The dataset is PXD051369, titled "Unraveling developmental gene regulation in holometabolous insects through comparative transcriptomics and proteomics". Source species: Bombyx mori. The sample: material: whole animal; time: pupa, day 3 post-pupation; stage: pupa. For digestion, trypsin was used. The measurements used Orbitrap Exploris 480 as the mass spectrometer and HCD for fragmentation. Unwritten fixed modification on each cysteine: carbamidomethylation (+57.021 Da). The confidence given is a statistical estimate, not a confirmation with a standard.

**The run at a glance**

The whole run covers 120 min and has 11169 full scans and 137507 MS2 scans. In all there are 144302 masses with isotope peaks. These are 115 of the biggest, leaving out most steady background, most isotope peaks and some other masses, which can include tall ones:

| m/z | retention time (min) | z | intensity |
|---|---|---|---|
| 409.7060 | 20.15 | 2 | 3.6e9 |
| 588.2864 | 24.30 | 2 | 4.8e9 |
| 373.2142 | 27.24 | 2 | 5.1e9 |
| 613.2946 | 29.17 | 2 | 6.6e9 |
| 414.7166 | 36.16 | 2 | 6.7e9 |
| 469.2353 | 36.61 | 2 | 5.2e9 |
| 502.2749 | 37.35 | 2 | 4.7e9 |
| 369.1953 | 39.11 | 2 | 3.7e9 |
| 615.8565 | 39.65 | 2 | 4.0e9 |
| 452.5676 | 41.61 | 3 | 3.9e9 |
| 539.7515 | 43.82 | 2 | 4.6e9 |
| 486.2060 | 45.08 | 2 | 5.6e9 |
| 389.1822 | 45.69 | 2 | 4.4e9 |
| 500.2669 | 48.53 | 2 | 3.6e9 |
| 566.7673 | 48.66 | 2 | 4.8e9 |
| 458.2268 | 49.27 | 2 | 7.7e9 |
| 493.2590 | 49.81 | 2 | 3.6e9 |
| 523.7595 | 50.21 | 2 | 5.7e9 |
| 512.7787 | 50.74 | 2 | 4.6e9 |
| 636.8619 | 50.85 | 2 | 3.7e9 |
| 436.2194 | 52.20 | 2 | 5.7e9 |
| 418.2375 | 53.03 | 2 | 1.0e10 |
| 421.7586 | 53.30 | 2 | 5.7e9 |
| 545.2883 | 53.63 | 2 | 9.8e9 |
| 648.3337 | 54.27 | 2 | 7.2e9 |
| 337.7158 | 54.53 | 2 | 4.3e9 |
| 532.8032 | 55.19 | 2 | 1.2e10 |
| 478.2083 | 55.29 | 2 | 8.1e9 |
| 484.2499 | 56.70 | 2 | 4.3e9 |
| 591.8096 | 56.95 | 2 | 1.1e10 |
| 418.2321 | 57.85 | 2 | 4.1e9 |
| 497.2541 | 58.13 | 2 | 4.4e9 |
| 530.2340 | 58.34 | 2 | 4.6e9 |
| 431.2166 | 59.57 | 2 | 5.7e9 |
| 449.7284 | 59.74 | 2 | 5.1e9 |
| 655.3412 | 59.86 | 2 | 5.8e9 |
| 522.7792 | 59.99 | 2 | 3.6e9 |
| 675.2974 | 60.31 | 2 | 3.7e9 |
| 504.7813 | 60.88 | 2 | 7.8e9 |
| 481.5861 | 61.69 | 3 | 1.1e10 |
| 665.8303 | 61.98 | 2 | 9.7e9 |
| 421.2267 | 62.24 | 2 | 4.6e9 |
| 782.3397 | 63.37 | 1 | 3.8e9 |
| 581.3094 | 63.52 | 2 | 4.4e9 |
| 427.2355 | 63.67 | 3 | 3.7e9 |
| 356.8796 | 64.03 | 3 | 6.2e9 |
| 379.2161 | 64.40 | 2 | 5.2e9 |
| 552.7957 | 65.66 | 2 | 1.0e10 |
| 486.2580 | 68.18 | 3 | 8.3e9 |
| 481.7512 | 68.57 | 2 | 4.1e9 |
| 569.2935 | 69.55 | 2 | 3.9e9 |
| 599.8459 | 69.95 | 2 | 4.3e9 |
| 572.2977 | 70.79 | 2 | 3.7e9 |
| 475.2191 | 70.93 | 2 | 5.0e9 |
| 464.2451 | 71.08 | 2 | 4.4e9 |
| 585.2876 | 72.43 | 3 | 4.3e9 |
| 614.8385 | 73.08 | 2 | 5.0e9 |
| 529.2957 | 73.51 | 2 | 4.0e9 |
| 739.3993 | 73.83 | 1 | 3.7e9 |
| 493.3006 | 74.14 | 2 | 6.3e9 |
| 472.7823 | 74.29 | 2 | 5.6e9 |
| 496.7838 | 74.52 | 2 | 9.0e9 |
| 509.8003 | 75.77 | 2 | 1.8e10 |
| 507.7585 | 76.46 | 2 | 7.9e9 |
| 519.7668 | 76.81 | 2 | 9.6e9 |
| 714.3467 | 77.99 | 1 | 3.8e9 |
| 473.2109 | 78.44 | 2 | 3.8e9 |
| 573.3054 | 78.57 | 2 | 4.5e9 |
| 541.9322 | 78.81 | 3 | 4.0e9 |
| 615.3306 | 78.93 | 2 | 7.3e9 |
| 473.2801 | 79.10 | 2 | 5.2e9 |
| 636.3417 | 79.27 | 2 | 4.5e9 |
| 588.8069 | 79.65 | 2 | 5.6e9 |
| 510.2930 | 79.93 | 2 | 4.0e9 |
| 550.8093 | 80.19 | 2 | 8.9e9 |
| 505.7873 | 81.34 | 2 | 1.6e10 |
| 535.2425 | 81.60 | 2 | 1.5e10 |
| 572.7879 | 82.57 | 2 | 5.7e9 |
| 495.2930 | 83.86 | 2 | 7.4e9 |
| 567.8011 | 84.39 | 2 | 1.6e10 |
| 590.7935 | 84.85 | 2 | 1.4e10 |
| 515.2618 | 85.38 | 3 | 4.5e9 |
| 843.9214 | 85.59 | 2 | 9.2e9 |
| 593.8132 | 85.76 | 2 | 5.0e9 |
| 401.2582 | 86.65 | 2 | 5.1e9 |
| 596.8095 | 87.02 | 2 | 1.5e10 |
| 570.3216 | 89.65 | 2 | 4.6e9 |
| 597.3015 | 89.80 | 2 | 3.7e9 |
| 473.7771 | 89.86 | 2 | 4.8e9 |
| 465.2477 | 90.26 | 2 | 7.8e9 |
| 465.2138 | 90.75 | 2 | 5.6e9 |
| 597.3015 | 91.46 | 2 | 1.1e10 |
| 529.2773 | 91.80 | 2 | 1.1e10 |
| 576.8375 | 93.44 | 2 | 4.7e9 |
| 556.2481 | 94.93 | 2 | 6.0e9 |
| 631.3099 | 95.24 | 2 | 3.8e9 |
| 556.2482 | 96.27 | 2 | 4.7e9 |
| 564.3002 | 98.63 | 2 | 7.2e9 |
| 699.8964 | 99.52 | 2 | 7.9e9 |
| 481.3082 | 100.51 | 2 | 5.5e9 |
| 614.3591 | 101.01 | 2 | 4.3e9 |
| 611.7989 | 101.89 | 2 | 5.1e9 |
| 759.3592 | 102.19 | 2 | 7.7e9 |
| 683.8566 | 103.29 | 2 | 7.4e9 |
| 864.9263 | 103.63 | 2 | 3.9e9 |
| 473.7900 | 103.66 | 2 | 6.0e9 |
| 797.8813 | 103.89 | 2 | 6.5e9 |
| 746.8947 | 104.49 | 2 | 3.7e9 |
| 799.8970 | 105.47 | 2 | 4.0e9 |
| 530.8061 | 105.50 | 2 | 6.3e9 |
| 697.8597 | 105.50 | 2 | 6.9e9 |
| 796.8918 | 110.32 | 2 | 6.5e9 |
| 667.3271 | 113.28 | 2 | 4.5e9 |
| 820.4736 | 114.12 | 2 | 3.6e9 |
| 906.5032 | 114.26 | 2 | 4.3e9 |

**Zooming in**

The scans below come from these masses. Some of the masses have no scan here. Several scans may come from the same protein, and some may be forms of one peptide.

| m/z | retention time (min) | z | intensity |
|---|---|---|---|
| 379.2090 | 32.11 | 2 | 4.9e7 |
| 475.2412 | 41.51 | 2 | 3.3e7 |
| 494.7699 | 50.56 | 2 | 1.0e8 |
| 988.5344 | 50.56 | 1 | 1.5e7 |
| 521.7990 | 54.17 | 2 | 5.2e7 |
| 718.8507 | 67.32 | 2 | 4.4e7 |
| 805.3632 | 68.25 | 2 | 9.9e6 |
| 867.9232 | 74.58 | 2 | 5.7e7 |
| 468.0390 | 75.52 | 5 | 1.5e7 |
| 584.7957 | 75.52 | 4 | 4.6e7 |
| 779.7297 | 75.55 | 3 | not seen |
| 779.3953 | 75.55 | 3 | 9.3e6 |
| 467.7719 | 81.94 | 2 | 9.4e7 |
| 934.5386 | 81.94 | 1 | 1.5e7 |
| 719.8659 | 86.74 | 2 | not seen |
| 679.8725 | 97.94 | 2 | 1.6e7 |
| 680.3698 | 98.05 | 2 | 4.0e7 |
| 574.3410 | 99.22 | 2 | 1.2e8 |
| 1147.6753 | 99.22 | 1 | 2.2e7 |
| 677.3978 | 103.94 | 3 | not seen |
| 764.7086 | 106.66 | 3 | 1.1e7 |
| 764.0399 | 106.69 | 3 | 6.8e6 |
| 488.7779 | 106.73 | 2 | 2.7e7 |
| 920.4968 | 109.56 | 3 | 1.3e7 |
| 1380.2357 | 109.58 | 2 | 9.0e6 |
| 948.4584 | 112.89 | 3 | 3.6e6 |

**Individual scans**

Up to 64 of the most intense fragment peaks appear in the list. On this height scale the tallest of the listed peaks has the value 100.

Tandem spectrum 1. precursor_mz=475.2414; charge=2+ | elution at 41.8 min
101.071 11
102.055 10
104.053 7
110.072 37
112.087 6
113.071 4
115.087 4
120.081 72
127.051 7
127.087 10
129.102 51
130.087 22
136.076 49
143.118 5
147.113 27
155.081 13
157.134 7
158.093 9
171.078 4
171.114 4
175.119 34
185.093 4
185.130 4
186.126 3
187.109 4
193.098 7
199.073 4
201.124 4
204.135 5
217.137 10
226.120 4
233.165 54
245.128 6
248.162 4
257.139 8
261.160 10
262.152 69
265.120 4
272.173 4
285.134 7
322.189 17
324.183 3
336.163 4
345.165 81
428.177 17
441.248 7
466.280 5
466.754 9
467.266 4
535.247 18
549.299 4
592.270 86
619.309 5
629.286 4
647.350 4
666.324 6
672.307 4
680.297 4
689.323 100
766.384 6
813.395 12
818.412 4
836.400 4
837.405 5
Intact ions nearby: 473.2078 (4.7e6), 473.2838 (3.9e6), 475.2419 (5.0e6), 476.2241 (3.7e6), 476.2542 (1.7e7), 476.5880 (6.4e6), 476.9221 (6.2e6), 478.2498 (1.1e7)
Matches:
* IFPGGTDSR [fairly high, 95%]
Source protein: N-acyl-aliphatic-L-amino acid amidohydrolase (A0A8R2DM68)
Peak annotations: y1 175.119 | y2 262.152 | y5 535.247 | y6 592.270 | y7 689.323 | y7 2+ 345.165 | y8 836.400 | b2 261.160 | y1-NH3 158.093 | y2-NH3 245.128 | y7-H2O 2+ 336.163 | a2 233.165 | internal-PG-CO 127.087 | internal-PG 155.081 | internal-PGGTD 428.177 | R-NH3 immonium 112.087 | F immonium 120.081

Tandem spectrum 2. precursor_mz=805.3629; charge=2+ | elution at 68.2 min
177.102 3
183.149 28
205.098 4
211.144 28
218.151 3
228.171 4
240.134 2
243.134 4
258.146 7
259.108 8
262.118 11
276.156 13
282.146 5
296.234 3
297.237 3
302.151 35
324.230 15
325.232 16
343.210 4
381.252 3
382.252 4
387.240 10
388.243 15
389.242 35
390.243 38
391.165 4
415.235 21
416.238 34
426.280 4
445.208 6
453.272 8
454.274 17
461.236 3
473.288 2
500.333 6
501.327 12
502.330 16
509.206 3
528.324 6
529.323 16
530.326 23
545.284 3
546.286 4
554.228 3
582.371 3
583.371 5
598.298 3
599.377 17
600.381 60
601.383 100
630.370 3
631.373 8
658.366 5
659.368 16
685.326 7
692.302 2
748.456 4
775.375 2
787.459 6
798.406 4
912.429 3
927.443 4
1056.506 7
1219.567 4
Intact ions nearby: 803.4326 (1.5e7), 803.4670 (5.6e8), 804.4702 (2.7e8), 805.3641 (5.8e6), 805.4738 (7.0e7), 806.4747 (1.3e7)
Matches:
* [Acetyl]-SFNYEEISHNEAK [fairly high, 90%]
Source protein: ER membrane protein complex subunit 2 (A0A8R2QSG3)
Peak annotations: y2 218.151 | y4 461.236 | y5 598.298 | y6 685.326 | y7 798.406 | y8 927.443 | y9 1056.506 | y10 1219.567 | b3 391.165 | b4 554.228 | b2-H2O 259.108

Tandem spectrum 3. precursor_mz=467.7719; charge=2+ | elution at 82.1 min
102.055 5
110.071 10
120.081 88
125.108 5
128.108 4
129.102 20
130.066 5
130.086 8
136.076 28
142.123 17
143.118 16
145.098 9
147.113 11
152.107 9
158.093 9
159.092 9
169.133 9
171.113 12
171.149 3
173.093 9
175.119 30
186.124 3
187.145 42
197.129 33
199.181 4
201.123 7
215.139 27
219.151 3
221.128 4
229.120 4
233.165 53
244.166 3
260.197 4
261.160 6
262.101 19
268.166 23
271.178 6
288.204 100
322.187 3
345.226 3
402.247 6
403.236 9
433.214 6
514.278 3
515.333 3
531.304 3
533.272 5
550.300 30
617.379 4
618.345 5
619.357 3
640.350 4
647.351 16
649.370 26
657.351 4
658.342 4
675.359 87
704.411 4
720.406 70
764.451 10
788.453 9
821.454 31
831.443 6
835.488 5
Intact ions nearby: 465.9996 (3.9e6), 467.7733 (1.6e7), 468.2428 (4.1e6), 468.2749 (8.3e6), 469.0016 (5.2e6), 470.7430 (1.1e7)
Matches:
* LTAVFDIR [high, 99%]
Source protein: N-acyl-aliphatic-L-amino acid amidohydrolase (A0A8R2DM68)
Peak annotations: y1 175.119 | y2 288.204 | y3 403.236 | y4 550.300 | y5 649.370 | y6 720.406 | y7 821.454 | b2 215.139 | y1-NH3 158.093 | y2-NH3 271.178 | y4-NH3 533.272 | b2-H2O 197.129 | b3-H2O 268.166 | a2 187.145 | internal-AV-CO 143.118 | internal-TA-CO 145.098 | internal-AV 171.113 | internal-TA 173.093 | internal-DI-CO 201.123 | internal-DI 229.120 | F immonium 120.081

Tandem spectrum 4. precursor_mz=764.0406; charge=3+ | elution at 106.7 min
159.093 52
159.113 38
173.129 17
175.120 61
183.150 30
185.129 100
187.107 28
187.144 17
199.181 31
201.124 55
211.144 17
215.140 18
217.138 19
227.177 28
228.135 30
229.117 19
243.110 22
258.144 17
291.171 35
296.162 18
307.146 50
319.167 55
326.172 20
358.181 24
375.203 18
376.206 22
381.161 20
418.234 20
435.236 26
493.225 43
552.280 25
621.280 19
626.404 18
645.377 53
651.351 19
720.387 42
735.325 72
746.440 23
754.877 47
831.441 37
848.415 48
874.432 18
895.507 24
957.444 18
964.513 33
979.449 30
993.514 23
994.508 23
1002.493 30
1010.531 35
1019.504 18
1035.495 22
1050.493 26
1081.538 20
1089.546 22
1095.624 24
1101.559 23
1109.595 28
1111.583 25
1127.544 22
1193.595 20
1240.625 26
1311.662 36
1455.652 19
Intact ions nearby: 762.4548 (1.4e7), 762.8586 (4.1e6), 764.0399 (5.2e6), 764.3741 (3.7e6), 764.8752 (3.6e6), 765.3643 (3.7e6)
Matches:
* LAVTVDHVEFEAMINQWCK [high, 99%]
Source protein: N-acyl-aliphatic-L-amino acid amidohydrolase (A0A8R2DM68)
Peak annotations: y2 307.146 | y3 493.225 | y4 621.280 | y5 735.325 | y6 848.415 | y7 979.449 | y8 1050.493 | y11 1455.652 | b2 185.129 | b8 2+ 418.234 | b9 964.513 | b10 1111.583 | b11 1240.625 | b12 1311.662 | W immonium 159.093

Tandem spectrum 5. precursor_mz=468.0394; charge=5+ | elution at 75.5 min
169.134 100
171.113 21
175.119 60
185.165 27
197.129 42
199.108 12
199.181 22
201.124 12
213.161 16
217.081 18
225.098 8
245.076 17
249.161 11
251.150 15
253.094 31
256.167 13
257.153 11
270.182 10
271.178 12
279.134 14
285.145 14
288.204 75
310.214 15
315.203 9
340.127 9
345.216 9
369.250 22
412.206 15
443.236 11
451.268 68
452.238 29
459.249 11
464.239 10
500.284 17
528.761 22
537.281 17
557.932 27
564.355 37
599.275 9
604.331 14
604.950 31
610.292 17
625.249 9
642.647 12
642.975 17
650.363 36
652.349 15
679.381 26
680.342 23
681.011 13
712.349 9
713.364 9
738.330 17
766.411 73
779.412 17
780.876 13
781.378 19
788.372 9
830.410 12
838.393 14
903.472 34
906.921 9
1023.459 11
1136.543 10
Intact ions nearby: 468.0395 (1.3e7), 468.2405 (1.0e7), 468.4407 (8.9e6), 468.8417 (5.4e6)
Matches:
* TPVLLHDHDEYIHSDIYLR [high, 99%]
Source protein: N-acyl-aliphatic-L-amino acid amidohydrolase (A0A8R2DM68)
Peak annotations: y1 175.119 | y2 288.204 | y3 451.268 | y4 564.355 | y5 679.381 | y6 766.411 | y7 903.472 | y7 2+ 452.238 | y11 2+ 712.349 | y12 2+ 780.876 | y13 2+ 838.393 | y14 2+ 906.921 | y14 3+ 604.950 | y15 3+ 642.647 | y16 3+ 680.342 | y17 3+ 713.364 | b2 199.108 | y2-NH3 271.178 | y7-H2O 2+ 443.236 | a2 171.113 | a3 270.182 | internal-PV-CO 169.134 | internal-VL-CO 185.165 | internal-PV 197.129 | internal-VL 213.161 | internal-DE-CO 217.081 | internal-HS 225.098 | internal-DE 245.076 | internal-LH 251.150 | internal-HD 253.094 | internal-PVL 310.214 | internal-HSD 340.127 | y12 2+ 13C 781.378

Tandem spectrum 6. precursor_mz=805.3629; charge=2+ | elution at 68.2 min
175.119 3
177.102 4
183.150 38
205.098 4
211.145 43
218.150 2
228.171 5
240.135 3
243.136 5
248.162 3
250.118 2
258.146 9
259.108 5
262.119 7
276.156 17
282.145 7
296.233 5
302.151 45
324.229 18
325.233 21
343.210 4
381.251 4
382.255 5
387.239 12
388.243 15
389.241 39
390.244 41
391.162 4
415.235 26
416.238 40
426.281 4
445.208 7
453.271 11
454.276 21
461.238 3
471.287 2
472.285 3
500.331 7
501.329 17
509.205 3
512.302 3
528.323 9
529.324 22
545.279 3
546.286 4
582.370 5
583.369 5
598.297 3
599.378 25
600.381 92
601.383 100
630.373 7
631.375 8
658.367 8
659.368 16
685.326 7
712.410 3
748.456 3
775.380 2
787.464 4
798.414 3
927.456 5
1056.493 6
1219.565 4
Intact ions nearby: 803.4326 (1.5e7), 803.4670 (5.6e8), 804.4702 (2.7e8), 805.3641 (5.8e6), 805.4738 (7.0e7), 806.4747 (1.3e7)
The same precursor as scan 2 and at about the same time. Recurring here: scan 2's y2, y4, y5, y6, y7, y8, y9 and y10.
Matches:
* [Acetyl]-SFNYEEISHNEAK [fairly high, 90%]
Source protein: ER membrane protein complex subunit 2 (A0A8R2QSG3)
Peak annotations: y2 218.150 | y4 461.238 | y5 598.297 | y6 685.326 | y7 798.414 | y8 927.456 | y9 1056.493 | y10 1219.565 | b3 391.162 | b2-H2O 259.108

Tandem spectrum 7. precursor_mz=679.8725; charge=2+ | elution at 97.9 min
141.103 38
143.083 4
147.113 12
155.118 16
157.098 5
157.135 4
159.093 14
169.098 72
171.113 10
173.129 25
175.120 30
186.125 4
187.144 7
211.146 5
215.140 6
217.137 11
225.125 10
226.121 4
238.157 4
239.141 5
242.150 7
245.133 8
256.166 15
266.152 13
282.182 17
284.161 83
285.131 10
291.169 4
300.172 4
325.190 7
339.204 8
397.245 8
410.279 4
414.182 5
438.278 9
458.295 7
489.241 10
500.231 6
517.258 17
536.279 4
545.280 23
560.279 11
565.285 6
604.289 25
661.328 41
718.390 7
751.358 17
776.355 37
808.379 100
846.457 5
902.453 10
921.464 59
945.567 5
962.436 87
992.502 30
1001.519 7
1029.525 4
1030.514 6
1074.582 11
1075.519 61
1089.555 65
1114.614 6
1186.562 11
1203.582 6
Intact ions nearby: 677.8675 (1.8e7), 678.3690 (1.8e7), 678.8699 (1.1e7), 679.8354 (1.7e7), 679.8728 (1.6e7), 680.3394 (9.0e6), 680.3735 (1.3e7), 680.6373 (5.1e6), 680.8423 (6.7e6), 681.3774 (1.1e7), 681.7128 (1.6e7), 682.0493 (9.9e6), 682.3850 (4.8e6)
Matches:
* VGIPAIGFSPMNR [fairly high, 90%]
Source protein: N-acyl-aliphatic-L-amino acid amidohydrolase (A0A8R2DM68)
Peak annotations: y1 175.120 | y4 517.258 | y5 604.289 | y6 751.358 | y7 808.379 | y8 921.464 | y9 992.502 | y10 1089.555 | y10 2+ 545.280 | b2 157.098 | b5 438.278 | y4-NH3 500.231 | y10-H2O 2+ 536.279 | a5 410.279 | internal-AIG 242.150 | internal-IPA 282.182 | internal-GIPA 339.204

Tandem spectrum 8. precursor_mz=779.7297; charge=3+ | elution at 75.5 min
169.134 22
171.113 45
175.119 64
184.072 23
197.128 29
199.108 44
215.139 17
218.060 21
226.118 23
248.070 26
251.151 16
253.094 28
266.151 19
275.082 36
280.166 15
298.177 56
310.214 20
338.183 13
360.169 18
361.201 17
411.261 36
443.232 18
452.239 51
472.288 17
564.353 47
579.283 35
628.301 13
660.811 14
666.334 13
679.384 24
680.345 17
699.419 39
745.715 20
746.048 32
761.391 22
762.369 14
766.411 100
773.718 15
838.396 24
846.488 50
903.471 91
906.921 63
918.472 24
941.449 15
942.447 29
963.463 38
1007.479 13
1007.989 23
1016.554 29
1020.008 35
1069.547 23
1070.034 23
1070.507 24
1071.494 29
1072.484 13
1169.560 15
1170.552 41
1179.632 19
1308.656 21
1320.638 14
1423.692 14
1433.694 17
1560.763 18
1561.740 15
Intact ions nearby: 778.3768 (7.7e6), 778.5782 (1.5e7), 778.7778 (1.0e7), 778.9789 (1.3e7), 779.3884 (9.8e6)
Matches:
* TPVLLHDHDEYIHSDIYLR selected as M+1 [high, 99%]
Source protein: N-acyl-aliphatic-L-amino acid amidohydrolase (A0A8R2DM68)
Peak annotations: y1 175.119 | y4 564.353 | y5 679.384 | y6 766.411 | y7 903.471 | y7 2+ 452.239 | y8 1016.554 | y9 1179.632 | y10 1308.656 | y11 1423.692 | y12 1560.763 | y13 2+ 838.396 | y14 2+ 906.921 | y15 2+ 963.463 | y16 2+ 1020.008 | y17 2+ 1069.547 | y18 3+ 745.715 | b2 199.108 | b3 298.177 | b4 411.261 | b10 2+ 579.283 | b11 1320.638 | b11 2+ 660.811 | b12 1433.694 | y7-H2O 2+ 443.232 | b3-H2O 280.166 | a2 171.113 | p-NH3 3+ 773.718 | internal-PV-CO 169.134 | internal-PV 197.128 | internal-LH 251.151 | internal-HD 253.094 | internal-PVL 310.214 | internal-IHS 338.183 | y18 3+ 13C 746.048

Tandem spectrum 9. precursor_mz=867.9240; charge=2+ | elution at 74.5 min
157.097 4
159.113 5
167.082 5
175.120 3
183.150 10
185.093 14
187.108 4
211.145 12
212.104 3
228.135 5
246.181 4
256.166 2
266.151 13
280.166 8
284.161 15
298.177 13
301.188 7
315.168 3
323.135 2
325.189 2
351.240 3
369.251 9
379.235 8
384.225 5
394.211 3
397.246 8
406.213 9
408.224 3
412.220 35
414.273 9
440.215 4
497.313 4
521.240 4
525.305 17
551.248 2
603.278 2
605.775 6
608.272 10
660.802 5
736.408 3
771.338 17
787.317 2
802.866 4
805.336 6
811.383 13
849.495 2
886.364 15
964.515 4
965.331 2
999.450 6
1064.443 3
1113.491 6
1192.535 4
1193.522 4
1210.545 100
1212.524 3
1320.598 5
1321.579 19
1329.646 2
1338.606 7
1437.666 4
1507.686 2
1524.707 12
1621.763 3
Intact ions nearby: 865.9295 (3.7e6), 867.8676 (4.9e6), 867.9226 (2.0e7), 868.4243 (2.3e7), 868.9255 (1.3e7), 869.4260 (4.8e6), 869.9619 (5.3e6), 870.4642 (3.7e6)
Matches:
* IPSVQPNIDYSDCVK [high, 99%]
Source protein: N-acyl-aliphatic-L-amino acid amidohydrolase (A0A8R2DM68)
Peak annotations: y2 246.181 | y3 406.213 | y4 521.240 | y5 608.272 | y6 771.338 | y7 886.364 | y8 999.450 | y9 1113.491 | y10 1210.545 | y10 2+ 605.775 | y11 1338.606 | y12 1437.666 | y13 1524.707 | y14 1621.763 | y14 2+ 811.383 | b2 211.145 | b3 298.177 | b4 397.246 | b5 525.305 | b7 736.408 | b9 964.515 | b12 1329.646 | y10-H2O 1192.535 | y10-NH3 1193.522 | y11-H2O 1320.598 | y11-NH3 1321.579 | y11-H2O 2+ 660.802 | y13-NH3 1507.686 | y14-NH3 2+ 802.866 | b3-H2O 280.166 | b4-H2O 379.235 | a2 183.150 | a4 369.251 | a5 497.313 | internal-PS-CO 157.097 | internal-SV-CO 159.113 | internal-PS-H2O 167.082 | internal-PS 185.093 | internal-SV 187.108 | internal-PN 212.104 | internal-VQ 228.135 | internal-PSV-H2O 266.151 | internal-PSV 284.161 | internal-SVQ 315.168 | internal-VQP 325.189 | internal-PSVQ 412.220 | internal-PNID 440.215 | internal-PNIDY 603.278

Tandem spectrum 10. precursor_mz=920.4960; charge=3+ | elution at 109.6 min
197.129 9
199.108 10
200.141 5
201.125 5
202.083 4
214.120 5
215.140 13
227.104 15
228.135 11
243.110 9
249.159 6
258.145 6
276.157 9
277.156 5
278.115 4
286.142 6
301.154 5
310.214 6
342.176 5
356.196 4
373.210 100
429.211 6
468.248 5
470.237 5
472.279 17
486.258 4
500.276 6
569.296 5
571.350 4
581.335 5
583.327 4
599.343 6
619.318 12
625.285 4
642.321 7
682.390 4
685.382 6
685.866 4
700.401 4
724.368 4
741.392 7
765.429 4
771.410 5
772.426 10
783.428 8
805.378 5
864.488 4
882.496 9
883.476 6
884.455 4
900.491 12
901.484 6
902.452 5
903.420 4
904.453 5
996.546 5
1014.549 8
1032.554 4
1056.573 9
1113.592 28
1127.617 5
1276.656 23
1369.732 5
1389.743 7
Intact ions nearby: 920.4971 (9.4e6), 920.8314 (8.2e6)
Matches:
* LTIGDVTTVNLNQLYGGVQSNVVPEK selected as M+1 [high, 98%]
Source protein: N-acyl-aliphatic-L-amino acid amidohydrolase (A0A8R2DM68)
Peak annotations: y2 276.157 | y3 373.210 | y4 472.279 | y5 571.350 | y6 685.382 | y7 772.426 | y10 1056.573 | y11 1113.592 | y12 1276.656 | y13 1389.743 | b2 215.140 | b5 500.276 | b6 599.343 | b7 700.401 | b10 1014.549 | b13 1369.732 | y2-H2O 258.145 | b2-H2O 197.129 | b3-H2O 310.214 | b6-H2O 581.335 | b7-H2O 682.390 | b8-H2O 783.428 | b9-H2O 882.496 | b10-H2O 996.546 | internal-PE-CO 199.108 | internal-NL-CO 200.141 | internal-VT 201.125 | internal-SN 202.083 | internal-VN 214.120 | internal-PE 227.104 | internal-NL 228.135 | internal-NQ 243.110 | internal-LY-CO 249.159 | internal-LY 277.156 | internal-YGG 278.115 | internal-IGD 286.142 | internal-SNV 301.154 | internal-NLN 342.176 | internal-LNQ 356.196 | internal-VQSN 429.211 | internal-NLNQ 470.237

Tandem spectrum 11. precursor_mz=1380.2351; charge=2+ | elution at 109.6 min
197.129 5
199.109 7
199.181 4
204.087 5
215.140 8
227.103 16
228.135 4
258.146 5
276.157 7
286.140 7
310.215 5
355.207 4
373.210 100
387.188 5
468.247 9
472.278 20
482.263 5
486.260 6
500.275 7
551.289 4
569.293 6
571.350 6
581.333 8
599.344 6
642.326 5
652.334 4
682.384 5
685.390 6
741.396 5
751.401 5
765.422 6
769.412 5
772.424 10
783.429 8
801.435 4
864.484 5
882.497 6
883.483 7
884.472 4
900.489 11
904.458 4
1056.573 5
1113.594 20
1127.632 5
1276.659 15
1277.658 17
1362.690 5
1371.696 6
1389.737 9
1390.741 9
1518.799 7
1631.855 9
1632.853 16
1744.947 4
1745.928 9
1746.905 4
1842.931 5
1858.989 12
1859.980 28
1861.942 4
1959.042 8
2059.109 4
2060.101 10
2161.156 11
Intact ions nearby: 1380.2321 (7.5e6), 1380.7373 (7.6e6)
Matches:
* LTIGDVTTVNLNQ[Deamidated]LYGGVQSNVVPEK [low, 55%]
* LTIGDVTTVNLN[Deamidated]QLYGGVQSNVVPEK [very low, 30%]
* LTIGDVTTVNLNQLYGGVQSNVVPEK selected as M+1 [very low, 5%]
The 1 Da shift has two readings: isotope or deamidation.
Source protein: N-acyl-aliphatic-L-amino acid amidohydrolase (A0A8R2DM68)
Peak annotations, taking the likeliest candidate: y2 276.157 | y3 373.210 | y4 472.278 | y5 571.350 | y6 685.390 | y7 772.424 | y8 900.489 | y10 1056.573 | y11 1113.594 | y12 1276.659 | y13 1389.737 | y14 1518.799 | y15 1632.853 | y16 1745.928 | y18 1959.042 | y19 2060.101 | y20 2161.156 | b2 215.140 | b5 500.275 | b6 599.344 | b8 801.435 | b11 1127.632 | b18 1859.980 | y2-H2O 258.146 | b2-H2O 197.129 | b3-H2O 310.215 | b5-H2O 482.263 | b6-H2O 581.333 | b7-H2O 682.384 | b8-H2O 783.429 | b9-H2O 882.497 | b18-NH3 1842.931 | p-NH3 2+ 1371.696 | internal-PE-CO 199.109 | internal-PE 227.103 | internal-NL 228.135 | internal-IGD 286.140 | internal-TIGD 387.188 | y12 13C 1277.658 | y13 13C 1390.741

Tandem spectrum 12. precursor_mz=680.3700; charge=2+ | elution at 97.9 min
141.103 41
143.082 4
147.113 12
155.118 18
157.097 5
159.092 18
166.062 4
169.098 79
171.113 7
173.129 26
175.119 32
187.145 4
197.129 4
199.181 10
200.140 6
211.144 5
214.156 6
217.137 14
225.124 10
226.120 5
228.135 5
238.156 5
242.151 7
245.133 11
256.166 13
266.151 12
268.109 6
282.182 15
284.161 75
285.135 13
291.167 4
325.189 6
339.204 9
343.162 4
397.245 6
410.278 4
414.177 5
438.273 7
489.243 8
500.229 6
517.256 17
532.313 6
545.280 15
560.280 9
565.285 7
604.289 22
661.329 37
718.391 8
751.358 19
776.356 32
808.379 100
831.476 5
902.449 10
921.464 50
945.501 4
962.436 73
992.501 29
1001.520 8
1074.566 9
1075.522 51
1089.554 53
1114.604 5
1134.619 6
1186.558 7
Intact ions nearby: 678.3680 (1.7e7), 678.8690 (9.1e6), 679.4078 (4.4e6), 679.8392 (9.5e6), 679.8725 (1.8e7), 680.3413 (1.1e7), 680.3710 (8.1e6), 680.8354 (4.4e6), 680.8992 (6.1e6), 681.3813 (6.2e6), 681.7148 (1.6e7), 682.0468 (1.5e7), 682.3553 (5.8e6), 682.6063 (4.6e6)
Matches:
* VGIPAIGFSPMNR selected as M+1 [high, 99%]
Source protein: N-acyl-aliphatic-L-amino acid amidohydrolase (A0A8R2DM68)
Peak annotations: y1 175.119 | y4 517.256 | y5 604.289 | y6 751.358 | y7 808.379 | y8 921.464 | y9 992.501 | y10 1089.554 | y10 2+ 545.280 | b2 157.097 | b5 438.273 | y4-NH3 500.229 | a5 410.278 | internal-AIG 242.151 | internal-IPA 282.182 | internal-GIPA 339.204

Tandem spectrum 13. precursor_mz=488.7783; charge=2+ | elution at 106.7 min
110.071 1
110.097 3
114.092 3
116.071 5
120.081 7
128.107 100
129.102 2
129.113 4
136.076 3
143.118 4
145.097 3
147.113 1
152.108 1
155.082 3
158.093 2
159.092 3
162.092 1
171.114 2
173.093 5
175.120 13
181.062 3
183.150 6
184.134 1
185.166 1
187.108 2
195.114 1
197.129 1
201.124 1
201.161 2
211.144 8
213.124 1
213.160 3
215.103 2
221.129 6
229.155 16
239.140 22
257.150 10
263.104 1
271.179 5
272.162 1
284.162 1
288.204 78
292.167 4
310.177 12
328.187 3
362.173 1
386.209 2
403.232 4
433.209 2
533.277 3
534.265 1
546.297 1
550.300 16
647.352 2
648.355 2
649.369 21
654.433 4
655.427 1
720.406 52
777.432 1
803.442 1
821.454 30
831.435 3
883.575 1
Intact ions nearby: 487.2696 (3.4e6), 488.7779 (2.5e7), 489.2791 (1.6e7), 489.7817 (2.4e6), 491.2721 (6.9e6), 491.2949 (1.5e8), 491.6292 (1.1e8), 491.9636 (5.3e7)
Relative to scan 3, the neutral mass is about 42.01 Da heavier. Recurring here: that scan's y1, y2, y3, y4, y5, y6 and y7. Moved by the same mass: that scan's b2 to 257.150.
Matches:
* [Acetyl]-LTAVFDIR [fairly high, 85%]
Source protein: N-acyl-aliphatic-L-amino acid amidohydrolase (A0A8R2DM68)
Peak annotations: y1 175.120 | y2 288.204 | y3 403.232 | y4 550.300 | y5 649.369 | y6 720.406 | y7 821.454 | b2 257.150 | b3 328.187 | y1-NH3 158.093 | y2-NH3 271.179 | y3-NH3 386.209 | y4-NH3 533.277 | y7-H2O 803.442 | b2-H2O 239.140 | b3-H2O 310.177 | a1 128.107 | a2 229.155 | internal-AV-CO 143.118 | internal-TA-CO 145.097 | internal-TA-H2O 155.082 | internal-AV 171.114 | internal-TA 173.093 | internal-FD 263.104 | internal-TAV 272.162 | internal-VFD 362.173 | internal-AVFD 433.209 | F immonium 120.081 | R immonium 129.113

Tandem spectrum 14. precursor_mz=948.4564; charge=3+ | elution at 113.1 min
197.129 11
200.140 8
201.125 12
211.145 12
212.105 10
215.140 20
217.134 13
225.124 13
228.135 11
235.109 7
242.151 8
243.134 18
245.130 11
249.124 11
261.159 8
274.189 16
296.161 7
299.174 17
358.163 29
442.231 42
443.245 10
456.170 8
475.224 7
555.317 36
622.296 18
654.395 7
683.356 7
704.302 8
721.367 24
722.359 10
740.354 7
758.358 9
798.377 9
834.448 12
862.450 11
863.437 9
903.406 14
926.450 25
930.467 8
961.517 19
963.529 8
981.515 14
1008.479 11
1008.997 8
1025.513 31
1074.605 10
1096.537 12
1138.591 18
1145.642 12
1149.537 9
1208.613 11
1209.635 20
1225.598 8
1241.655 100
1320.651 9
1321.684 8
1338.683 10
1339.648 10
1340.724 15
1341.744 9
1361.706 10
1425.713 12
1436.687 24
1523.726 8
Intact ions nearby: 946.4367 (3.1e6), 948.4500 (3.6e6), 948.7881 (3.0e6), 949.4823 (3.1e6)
Matches:
* ALNIGFALDEGM[Oxidation]ASPNEDFIVFNGER selected as M+1 [fairly high, 90%]
Source protein: N-acyl-aliphatic-L-amino acid amidohydrolase (A0A8R2DM68)
Peak annotations: y4 475.224 | y5 622.296 | y6 721.367 | y7 834.448 | y8 981.515 | y9 1096.537 | y10 1225.598 | y11 1339.648 | y12 1436.687 | y13 1523.726 | b3 299.174

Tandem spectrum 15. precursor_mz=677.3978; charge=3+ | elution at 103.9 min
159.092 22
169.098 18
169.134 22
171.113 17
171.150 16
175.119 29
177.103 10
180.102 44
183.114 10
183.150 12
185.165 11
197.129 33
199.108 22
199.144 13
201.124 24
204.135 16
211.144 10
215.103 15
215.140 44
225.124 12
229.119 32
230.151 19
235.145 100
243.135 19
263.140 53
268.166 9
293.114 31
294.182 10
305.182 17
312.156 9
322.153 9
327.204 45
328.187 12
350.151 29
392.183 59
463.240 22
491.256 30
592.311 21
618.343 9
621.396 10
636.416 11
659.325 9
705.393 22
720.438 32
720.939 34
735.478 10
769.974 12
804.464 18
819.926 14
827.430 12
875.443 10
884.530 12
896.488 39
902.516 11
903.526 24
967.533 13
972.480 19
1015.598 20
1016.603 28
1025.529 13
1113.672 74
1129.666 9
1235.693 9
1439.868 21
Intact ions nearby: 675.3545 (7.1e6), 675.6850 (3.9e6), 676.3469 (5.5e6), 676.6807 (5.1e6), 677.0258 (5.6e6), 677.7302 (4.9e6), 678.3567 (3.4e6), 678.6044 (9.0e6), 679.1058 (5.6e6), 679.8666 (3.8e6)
Matches:
* VYEVVPTKPIVVLTWTGK selected as M+1 [high, 99%]
Source protein: N-acyl-aliphatic-L-amino acid amidohydrolase (A0A8R2DM68)
Peak annotations: y2 204.135 | y3 305.182 | y5 592.311 | y6 705.393 | y7 804.464 | y8 903.526 | y10 1113.672 | y13 1439.868 | y13 2+ 720.438 | b2 263.140 | b3 392.183 | b4 491.256 | a2 235.145 | internal-PTK 327.204 | internal-EVV 328.187 | W immonium 159.092 | y13 2+ 13C 720.939

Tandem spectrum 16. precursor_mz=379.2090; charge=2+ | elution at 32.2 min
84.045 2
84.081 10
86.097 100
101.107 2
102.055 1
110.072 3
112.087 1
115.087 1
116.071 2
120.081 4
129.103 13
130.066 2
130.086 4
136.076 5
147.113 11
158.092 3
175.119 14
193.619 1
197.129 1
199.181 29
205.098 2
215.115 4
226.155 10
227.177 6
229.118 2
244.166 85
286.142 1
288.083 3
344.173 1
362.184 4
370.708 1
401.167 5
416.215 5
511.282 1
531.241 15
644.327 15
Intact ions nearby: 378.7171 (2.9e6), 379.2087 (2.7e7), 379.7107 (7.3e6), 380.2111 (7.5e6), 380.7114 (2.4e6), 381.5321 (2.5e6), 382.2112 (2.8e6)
Matches:
* ILDGDPK [high, 99%]
Source protein: N-acyl-aliphatic-L-amino acid amidohydrolase (A0A8R2DM68)
Peak annotations: y1 147.113 | y2 244.166 | y4 416.215 | y5 531.241 | y6 644.327 | b2 227.177 | y1-H2O 129.103 | y1-NH3 130.086 | y2-H2O 226.155 | a2 199.181 | internal-LD 229.118 | internal-LDG 286.142 | internal-DGD 288.083 | internal-LDGD 401.167 | K-NH3 immonium 84.081 | L/I immonium 86.097 | K immonium 101.107

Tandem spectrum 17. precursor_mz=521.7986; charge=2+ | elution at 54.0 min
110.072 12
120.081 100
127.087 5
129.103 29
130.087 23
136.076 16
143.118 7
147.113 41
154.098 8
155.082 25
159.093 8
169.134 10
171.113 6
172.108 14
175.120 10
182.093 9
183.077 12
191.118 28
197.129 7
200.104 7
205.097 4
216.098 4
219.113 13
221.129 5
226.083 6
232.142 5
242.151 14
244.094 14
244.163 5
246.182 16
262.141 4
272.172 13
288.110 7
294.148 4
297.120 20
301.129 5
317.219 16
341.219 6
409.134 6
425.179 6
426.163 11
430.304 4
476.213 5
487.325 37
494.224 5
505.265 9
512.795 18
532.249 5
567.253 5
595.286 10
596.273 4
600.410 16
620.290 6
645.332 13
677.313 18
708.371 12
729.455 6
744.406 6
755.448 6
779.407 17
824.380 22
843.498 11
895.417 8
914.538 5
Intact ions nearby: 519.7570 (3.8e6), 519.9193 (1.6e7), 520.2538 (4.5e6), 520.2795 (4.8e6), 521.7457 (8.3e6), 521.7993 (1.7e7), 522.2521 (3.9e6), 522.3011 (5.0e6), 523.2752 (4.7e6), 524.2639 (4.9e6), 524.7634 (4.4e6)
Matches:
* QANEIGLAVK [high, 99%]
Source protein: N-acyl-aliphatic-L-amino acid amidohydrolase (A0A8R2DM68)
Peak annotations: y1 147.113 | y2 246.182 | y3 317.219 | y4 430.304 | y5 487.325 | y6 600.410 | y7 729.455 | y8 843.498 | y9 914.538 | b2 200.104 | y1-H2O 129.103 | y1-NH3 130.087 | b2-H2O 182.093 | b2-NH3 183.077 | b3-NH3 297.120 | b4-H2O 425.179 | b4-NH3 426.163 | b6-H2O 595.286 | b6-NH3 596.273 | b7-H2O 708.371 | b8-H2O 779.407 | a2 172.108 | p-H2O 2+ 512.795 | internal-GLA 242.151 | internal-GLAV 341.219

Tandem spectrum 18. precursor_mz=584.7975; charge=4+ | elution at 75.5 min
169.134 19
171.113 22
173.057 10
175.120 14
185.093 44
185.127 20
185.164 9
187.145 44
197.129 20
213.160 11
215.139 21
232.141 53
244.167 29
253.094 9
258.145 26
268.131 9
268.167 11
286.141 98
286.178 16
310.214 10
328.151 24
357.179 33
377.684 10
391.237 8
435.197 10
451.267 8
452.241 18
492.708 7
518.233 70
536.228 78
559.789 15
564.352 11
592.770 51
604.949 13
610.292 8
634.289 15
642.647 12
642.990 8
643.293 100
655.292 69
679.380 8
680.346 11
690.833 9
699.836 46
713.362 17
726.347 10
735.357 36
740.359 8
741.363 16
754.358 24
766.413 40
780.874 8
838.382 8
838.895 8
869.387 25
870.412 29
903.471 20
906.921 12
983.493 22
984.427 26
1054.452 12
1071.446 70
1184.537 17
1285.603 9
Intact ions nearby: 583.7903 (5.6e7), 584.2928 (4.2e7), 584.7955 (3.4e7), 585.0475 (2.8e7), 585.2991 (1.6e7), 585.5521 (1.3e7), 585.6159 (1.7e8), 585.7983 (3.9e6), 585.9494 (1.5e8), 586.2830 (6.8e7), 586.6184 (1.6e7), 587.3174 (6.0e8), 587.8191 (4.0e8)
The same neutral mass as scan 5, in a different charge state and at about the same time. The peaks in common include that scan's y7 2+, y12 2+, y13 2+, y14 2+, y14 3+, y15 3+, y16 3+ and y17 3+.
Matches:
* TPVLLHDHDEYIHSDIYLR [fairly high, 90%]
Source protein: N-acyl-aliphatic-L-amino acid amidohydrolase (A0A8R2DM68)
Peak annotations: y1 175.120 | y3 451.267 | y4 564.352 | y5 679.380 | y6 766.413 | y7 903.471 | y7 2+ 452.241 | y12 2+ 780.874 | y13 2+ 838.382 | y14 2+ 906.921 | y14 3+ 604.949 | y15 3+ 642.647 | y16 3+ 680.346 | y17 3+ 713.362 | a2 171.113

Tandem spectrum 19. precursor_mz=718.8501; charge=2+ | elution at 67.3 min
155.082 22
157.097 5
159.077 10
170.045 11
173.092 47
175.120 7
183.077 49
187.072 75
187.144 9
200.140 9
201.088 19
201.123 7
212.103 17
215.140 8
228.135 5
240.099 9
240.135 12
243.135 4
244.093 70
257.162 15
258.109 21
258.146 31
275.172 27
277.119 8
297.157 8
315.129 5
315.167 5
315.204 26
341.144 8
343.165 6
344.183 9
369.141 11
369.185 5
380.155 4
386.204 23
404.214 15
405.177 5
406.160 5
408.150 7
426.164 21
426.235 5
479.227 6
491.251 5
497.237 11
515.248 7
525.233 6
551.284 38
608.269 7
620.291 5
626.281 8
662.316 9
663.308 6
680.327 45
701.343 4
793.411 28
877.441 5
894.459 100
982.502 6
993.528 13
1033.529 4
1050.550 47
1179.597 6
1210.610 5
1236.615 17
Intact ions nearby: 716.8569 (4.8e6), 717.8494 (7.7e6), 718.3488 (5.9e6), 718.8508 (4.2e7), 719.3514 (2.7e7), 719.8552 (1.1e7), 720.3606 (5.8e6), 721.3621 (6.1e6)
Matches:
* EAGEGVTIEFEQK [high, 99%]
Source protein: N-acyl-aliphatic-L-amino acid amidohydrolase (A0A8R2DM68)
Peak annotations: y2 275.172 | y3 404.214 | y4 551.284 | y5 680.327 | y6 793.411 | y7 894.459 | y8 993.528 | y9 1050.550 | y10 1179.597 | y11 1236.615 | b2 201.088 | b3 258.109 | y2-H2O 257.162 | y2-NH3 258.146 | y3-H2O 386.204 | y5-H2O 662.316 | y9-NH3 1033.529 | b2-H2O 183.077 | b3-H2O 240.099 | b4-H2O 369.141 | b5-H2O 426.164 | b6-H2O 525.233 | b7-H2O 626.281 | a2 173.092 | internal-GV 157.097 | internal-GE-CO 159.077 | internal-GE 187.072 | internal-TI-CO 187.144 | internal-VT 201.123 | internal-TI 215.140 | internal-IE 243.135 | internal-GEG 244.093 | internal-EF 277.119 | internal-AGEG 315.129 | internal-GEGV 343.165 | internal-TIE 344.183 | internal-FEQ 405.177 | internal-EFE 406.160 | internal-TIEF 491.251

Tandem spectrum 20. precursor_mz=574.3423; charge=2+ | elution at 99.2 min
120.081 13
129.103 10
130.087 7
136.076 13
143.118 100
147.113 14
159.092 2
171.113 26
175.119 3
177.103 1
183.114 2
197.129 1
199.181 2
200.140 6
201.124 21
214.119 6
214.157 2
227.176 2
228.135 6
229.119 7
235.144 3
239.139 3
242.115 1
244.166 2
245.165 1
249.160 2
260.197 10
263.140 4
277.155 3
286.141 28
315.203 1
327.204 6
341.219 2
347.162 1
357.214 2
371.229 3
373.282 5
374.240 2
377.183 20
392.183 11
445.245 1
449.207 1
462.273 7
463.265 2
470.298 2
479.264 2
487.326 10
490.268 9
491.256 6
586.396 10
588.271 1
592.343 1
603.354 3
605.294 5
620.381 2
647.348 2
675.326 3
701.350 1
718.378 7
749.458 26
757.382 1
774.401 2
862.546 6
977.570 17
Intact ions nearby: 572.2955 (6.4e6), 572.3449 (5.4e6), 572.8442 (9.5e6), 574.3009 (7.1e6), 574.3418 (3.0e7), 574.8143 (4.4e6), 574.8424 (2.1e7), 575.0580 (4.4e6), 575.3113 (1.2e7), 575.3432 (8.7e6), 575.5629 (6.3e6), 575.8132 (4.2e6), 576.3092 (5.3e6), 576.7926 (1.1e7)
Matches:
* GIDIYVNIIK [high, 99%]
Source protein: N-acyl-aliphatic-L-amino acid amidohydrolase (A0A8R2DM68)
Peak annotations: y1 147.113 | y2 260.197 | y3 373.282 | y4 487.326 | y5 586.396 | y6 749.458 | y7 862.546 | y8 977.570 | b2 171.113 | b3 286.141 | y1-H2O 129.103 | y1-NH3 130.087 | y4-NH3 470.298 | a2 143.118 | internal-II-CO 199.181 | internal-NI-CO 200.140 | internal-ID-CO 201.124 | internal-VN 214.119 | internal-II 227.176 | internal-NI 228.135 | internal-ID 229.119 | internal-YV-CO 235.144 | internal-IY-CO 249.160 | internal-YV 263.140 | internal-IY 277.155 | internal-VNI 327.204 | internal-NII 341.219 | internal-YVN 377.183 | internal-DIY 392.183 | internal-IYVN 490.268 | Y immonium 136.076

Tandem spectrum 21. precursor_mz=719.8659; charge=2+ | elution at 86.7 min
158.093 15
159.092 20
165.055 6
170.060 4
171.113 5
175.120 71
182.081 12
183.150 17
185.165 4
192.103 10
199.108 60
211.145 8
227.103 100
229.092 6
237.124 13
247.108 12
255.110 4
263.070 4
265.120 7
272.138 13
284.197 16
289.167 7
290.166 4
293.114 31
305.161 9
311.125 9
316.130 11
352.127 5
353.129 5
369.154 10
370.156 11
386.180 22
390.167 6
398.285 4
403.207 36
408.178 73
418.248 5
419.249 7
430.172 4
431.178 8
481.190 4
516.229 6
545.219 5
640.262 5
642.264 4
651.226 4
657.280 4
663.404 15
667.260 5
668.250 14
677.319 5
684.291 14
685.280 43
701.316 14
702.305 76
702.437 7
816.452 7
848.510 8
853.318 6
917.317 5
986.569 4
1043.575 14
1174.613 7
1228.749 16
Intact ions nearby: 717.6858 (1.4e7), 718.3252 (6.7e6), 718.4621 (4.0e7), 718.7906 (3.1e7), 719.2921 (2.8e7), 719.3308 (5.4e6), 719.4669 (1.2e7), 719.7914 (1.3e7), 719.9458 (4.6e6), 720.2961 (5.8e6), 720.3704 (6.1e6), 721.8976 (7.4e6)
Matches:
* YTMGGIENLELAK [fairly high, 90%]
Source protein: ER membrane protein complex subunit 2 (A0A8R2QSG3)
Peak annotations: y7 816.452 | y9 986.569 | y10 1043.575 | y11 1174.613 | b2 265.120 | b2-H2O 247.108 | a2 237.124

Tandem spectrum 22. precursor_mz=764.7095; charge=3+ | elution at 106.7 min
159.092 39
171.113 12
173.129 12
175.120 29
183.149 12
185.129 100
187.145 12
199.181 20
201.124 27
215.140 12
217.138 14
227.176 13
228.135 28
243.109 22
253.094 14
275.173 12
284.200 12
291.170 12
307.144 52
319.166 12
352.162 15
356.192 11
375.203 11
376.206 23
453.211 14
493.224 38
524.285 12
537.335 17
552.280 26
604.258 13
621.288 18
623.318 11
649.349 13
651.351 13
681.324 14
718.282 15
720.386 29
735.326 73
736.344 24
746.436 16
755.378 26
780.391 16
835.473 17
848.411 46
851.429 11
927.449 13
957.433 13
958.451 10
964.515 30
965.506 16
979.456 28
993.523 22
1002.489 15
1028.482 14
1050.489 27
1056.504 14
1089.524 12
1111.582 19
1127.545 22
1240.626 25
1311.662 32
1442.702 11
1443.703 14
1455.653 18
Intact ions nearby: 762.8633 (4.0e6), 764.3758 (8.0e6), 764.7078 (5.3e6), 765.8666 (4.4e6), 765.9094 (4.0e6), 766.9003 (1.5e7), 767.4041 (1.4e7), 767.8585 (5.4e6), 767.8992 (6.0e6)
Matches:
* LAVTVDHVEFEAMINQWCK selected as M+2 [high, 99%]
Source protein: N-acyl-aliphatic-L-amino acid amidohydrolase (A0A8R2DM68)
Peak annotations: y2 307.144 | y3 493.224 | y4 621.288 | y5 735.326 | y6 848.411 | y7 979.456 | y8 1050.489 | y11 1455.653 | b2 185.129 | b3 284.200 | b8 835.473 | b9 964.515 | b10 1111.582 | b11 1240.626 | b12 1311.662 | b13 1442.702 | y4-NH3 604.258 | internal-AV 171.113 | internal-VT-CO 173.129 | internal-VT 201.124 | internal-IN 228.135 | internal-NQ 243.109 | internal-DH 253.094 | internal-VDH 352.162 | internal-INQ 356.192 | internal-TVDH 453.211 | W immonium 159.092 | b13 13C 1443.703

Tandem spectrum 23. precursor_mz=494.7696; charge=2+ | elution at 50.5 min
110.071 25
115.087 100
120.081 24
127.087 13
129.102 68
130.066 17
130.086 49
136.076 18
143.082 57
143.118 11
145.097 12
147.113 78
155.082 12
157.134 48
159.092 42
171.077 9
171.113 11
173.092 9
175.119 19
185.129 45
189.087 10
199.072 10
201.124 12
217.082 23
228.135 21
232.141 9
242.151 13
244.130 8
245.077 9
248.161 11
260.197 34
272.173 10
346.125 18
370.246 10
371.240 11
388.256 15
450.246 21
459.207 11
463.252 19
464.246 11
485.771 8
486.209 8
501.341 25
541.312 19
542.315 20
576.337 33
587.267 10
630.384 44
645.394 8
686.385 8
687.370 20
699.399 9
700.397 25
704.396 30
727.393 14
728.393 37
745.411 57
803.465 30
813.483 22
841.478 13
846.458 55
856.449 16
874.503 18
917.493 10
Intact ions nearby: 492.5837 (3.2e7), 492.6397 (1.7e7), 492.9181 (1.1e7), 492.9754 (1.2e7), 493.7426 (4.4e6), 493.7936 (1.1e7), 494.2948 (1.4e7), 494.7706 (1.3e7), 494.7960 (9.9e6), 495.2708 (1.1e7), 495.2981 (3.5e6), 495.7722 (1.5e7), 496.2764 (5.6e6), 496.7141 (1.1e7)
Matches:
* AATDELQLK [high, 99%]
Source protein: N-acyl-aliphatic-L-amino acid amidohydrolase (A0A8R2DM68)
Peak annotations: y1 147.113 | y2 260.197 | y3 388.256 | y4 501.341 | y5 630.384 | y6 745.411 | y7 846.458 | y8 917.493 | b2 143.082 | b3 244.130 | y1-H2O 129.102 | y1-NH3 130.086 | y3-H2O 370.246 | y6-H2O 727.393 | y8-H2O 2+ 450.246 | a2 115.087 | internal-AT-CO 145.097 | internal-AT-H2O 155.082 | internal-AT 173.092 | internal-TD-CO 189.087 | internal-TD-H2O 199.072 | internal-TD 217.082 | internal-LQ 242.151 | internal-DE 245.077 | internal-TDE 346.125 | internal-TDEL 459.207

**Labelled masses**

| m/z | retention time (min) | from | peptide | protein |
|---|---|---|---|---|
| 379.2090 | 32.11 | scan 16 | ILDGDPK | N-acyl-aliphatic-L-amino acid amidohydrolase (A0A8R2DM68) |
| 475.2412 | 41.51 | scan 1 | IFPGGTDSR | N-acyl-aliphatic-L-amino acid amidohydrolase (A0A8R2DM68) |
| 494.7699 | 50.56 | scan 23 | AATDELQLK | N-acyl-aliphatic-L-amino acid amidohydrolase (A0A8R2DM68) |
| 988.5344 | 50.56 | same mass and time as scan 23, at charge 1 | AATDELQLK | N-acyl-aliphatic-L-amino acid amidohydrolase (A0A8R2DM68) |
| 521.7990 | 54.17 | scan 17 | QANEIGLAVK | N-acyl-aliphatic-L-amino acid amidohydrolase (A0A8R2DM68) |
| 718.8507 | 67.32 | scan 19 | EAGEGVTIEFEQK | N-acyl-aliphatic-L-amino acid amidohydrolase (A0A8R2DM68) |
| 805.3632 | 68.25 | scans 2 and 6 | [Acetyl]-SFNYEEISHNEAK | ER membrane protein complex subunit 2 (A0A8R2QSG3) |
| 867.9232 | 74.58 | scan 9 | IPSVQPNIDYSDCVK | N-acyl-aliphatic-L-amino acid amidohydrolase (A0A8R2DM68) |
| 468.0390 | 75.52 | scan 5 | TPVLLHDHDEYIHSDIYLR | N-acyl-aliphatic-L-amino acid amidohydrolase (A0A8R2DM68) |
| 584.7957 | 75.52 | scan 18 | TPVLLHDHDEYIHSDIYLR | N-acyl-aliphatic-L-amino acid amidohydrolase (A0A8R2DM68) |
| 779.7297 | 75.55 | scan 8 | TPVLLHDHDEYIHSDIYLR selected as M+1 | N-acyl-aliphatic-L-amino acid amidohydrolase (A0A8R2DM68) |
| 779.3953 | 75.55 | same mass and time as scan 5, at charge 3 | TPVLLHDHDEYIHSDIYLR | N-acyl-aliphatic-L-amino acid amidohydrolase (A0A8R2DM68) |
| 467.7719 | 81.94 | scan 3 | LTAVFDIR | N-acyl-aliphatic-L-amino acid amidohydrolase (A0A8R2DM68) |
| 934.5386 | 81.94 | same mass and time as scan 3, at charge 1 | LTAVFDIR | N-acyl-aliphatic-L-amino acid amidohydrolase (A0A8R2DM68) |
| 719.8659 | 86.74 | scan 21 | YTMGGIENLELAK | ER membrane protein complex subunit 2 (A0A8R2QSG3) |
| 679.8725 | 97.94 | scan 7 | VGIPAIGFSPMNR | N-acyl-aliphatic-L-amino acid amidohydrolase (A0A8R2DM68) |
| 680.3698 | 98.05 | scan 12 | VGIPAIGFSPMNR selected as M+1 | N-acyl-aliphatic-L-amino acid amidohydrolase (A0A8R2DM68) |
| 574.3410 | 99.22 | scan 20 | GIDIYVNIIK | N-acyl-aliphatic-L-amino acid amidohydrolase (A0A8R2DM68) |
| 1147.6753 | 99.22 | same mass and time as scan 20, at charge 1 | GIDIYVNIIK | N-acyl-aliphatic-L-amino acid amidohydrolase (A0A8R2DM68) |
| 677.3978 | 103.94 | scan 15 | VYEVVPTKPIVVLTWTGK selected as M+1 | N-acyl-aliphatic-L-amino acid amidohydrolase (A0A8R2DM68) |
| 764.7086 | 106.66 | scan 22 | LAVTVDHVEFEAMINQWCK selected as M+2 | N-acyl-aliphatic-L-amino acid amidohydrolase (A0A8R2DM68) |
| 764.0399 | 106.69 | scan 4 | LAVTVDHVEFEAMINQWCK | N-acyl-aliphatic-L-amino acid amidohydrolase (A0A8R2DM68) |
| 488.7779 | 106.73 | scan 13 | [Acetyl]-LTAVFDIR | N-acyl-aliphatic-L-amino acid amidohydrolase (A0A8R2DM68) |
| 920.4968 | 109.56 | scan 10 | LTIGDVTTVNLNQLYGGVQSNVVPEK selected as M+1 | N-acyl-aliphatic-L-amino acid amidohydrolase (A0A8R2DM68) |
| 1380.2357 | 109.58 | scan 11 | LTIGDVTTVNLNQ[Deamidated]LYGGVQSNVVPEK (uncertain) | N-acyl-aliphatic-L-amino acid amidohydrolase (A0A8R2DM68) |
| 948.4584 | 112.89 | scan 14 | ALNIGFALDEGM[Oxidation]ASPNEDFIVFNGER selected as M+1 | N-acyl-aliphatic-L-amino acid amidohydrolase (A0A8R2DM68) |

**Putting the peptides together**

- Scans 1, 3, 4, 5, 7, 8, 9, 10, 11, 12, 13, 14, 15, 16, 17, 18, 19, 20, 22 and 23: 14 peptides of N-acyl-aliphatic-L-amino acid amidohydrolase (A0A8R2DM68). These scans cover residues 52-66, 71-98, 196-221, 266-338, 359-367, 372-380 and 385-426 of its 431 residues.
- Scans 2, 6 and 21: 2 peptides of ER membrane protein complex subunit 2 (A0A8R2QSG3). These scans cover residues 2-14 and 198-210 of its 285 residues.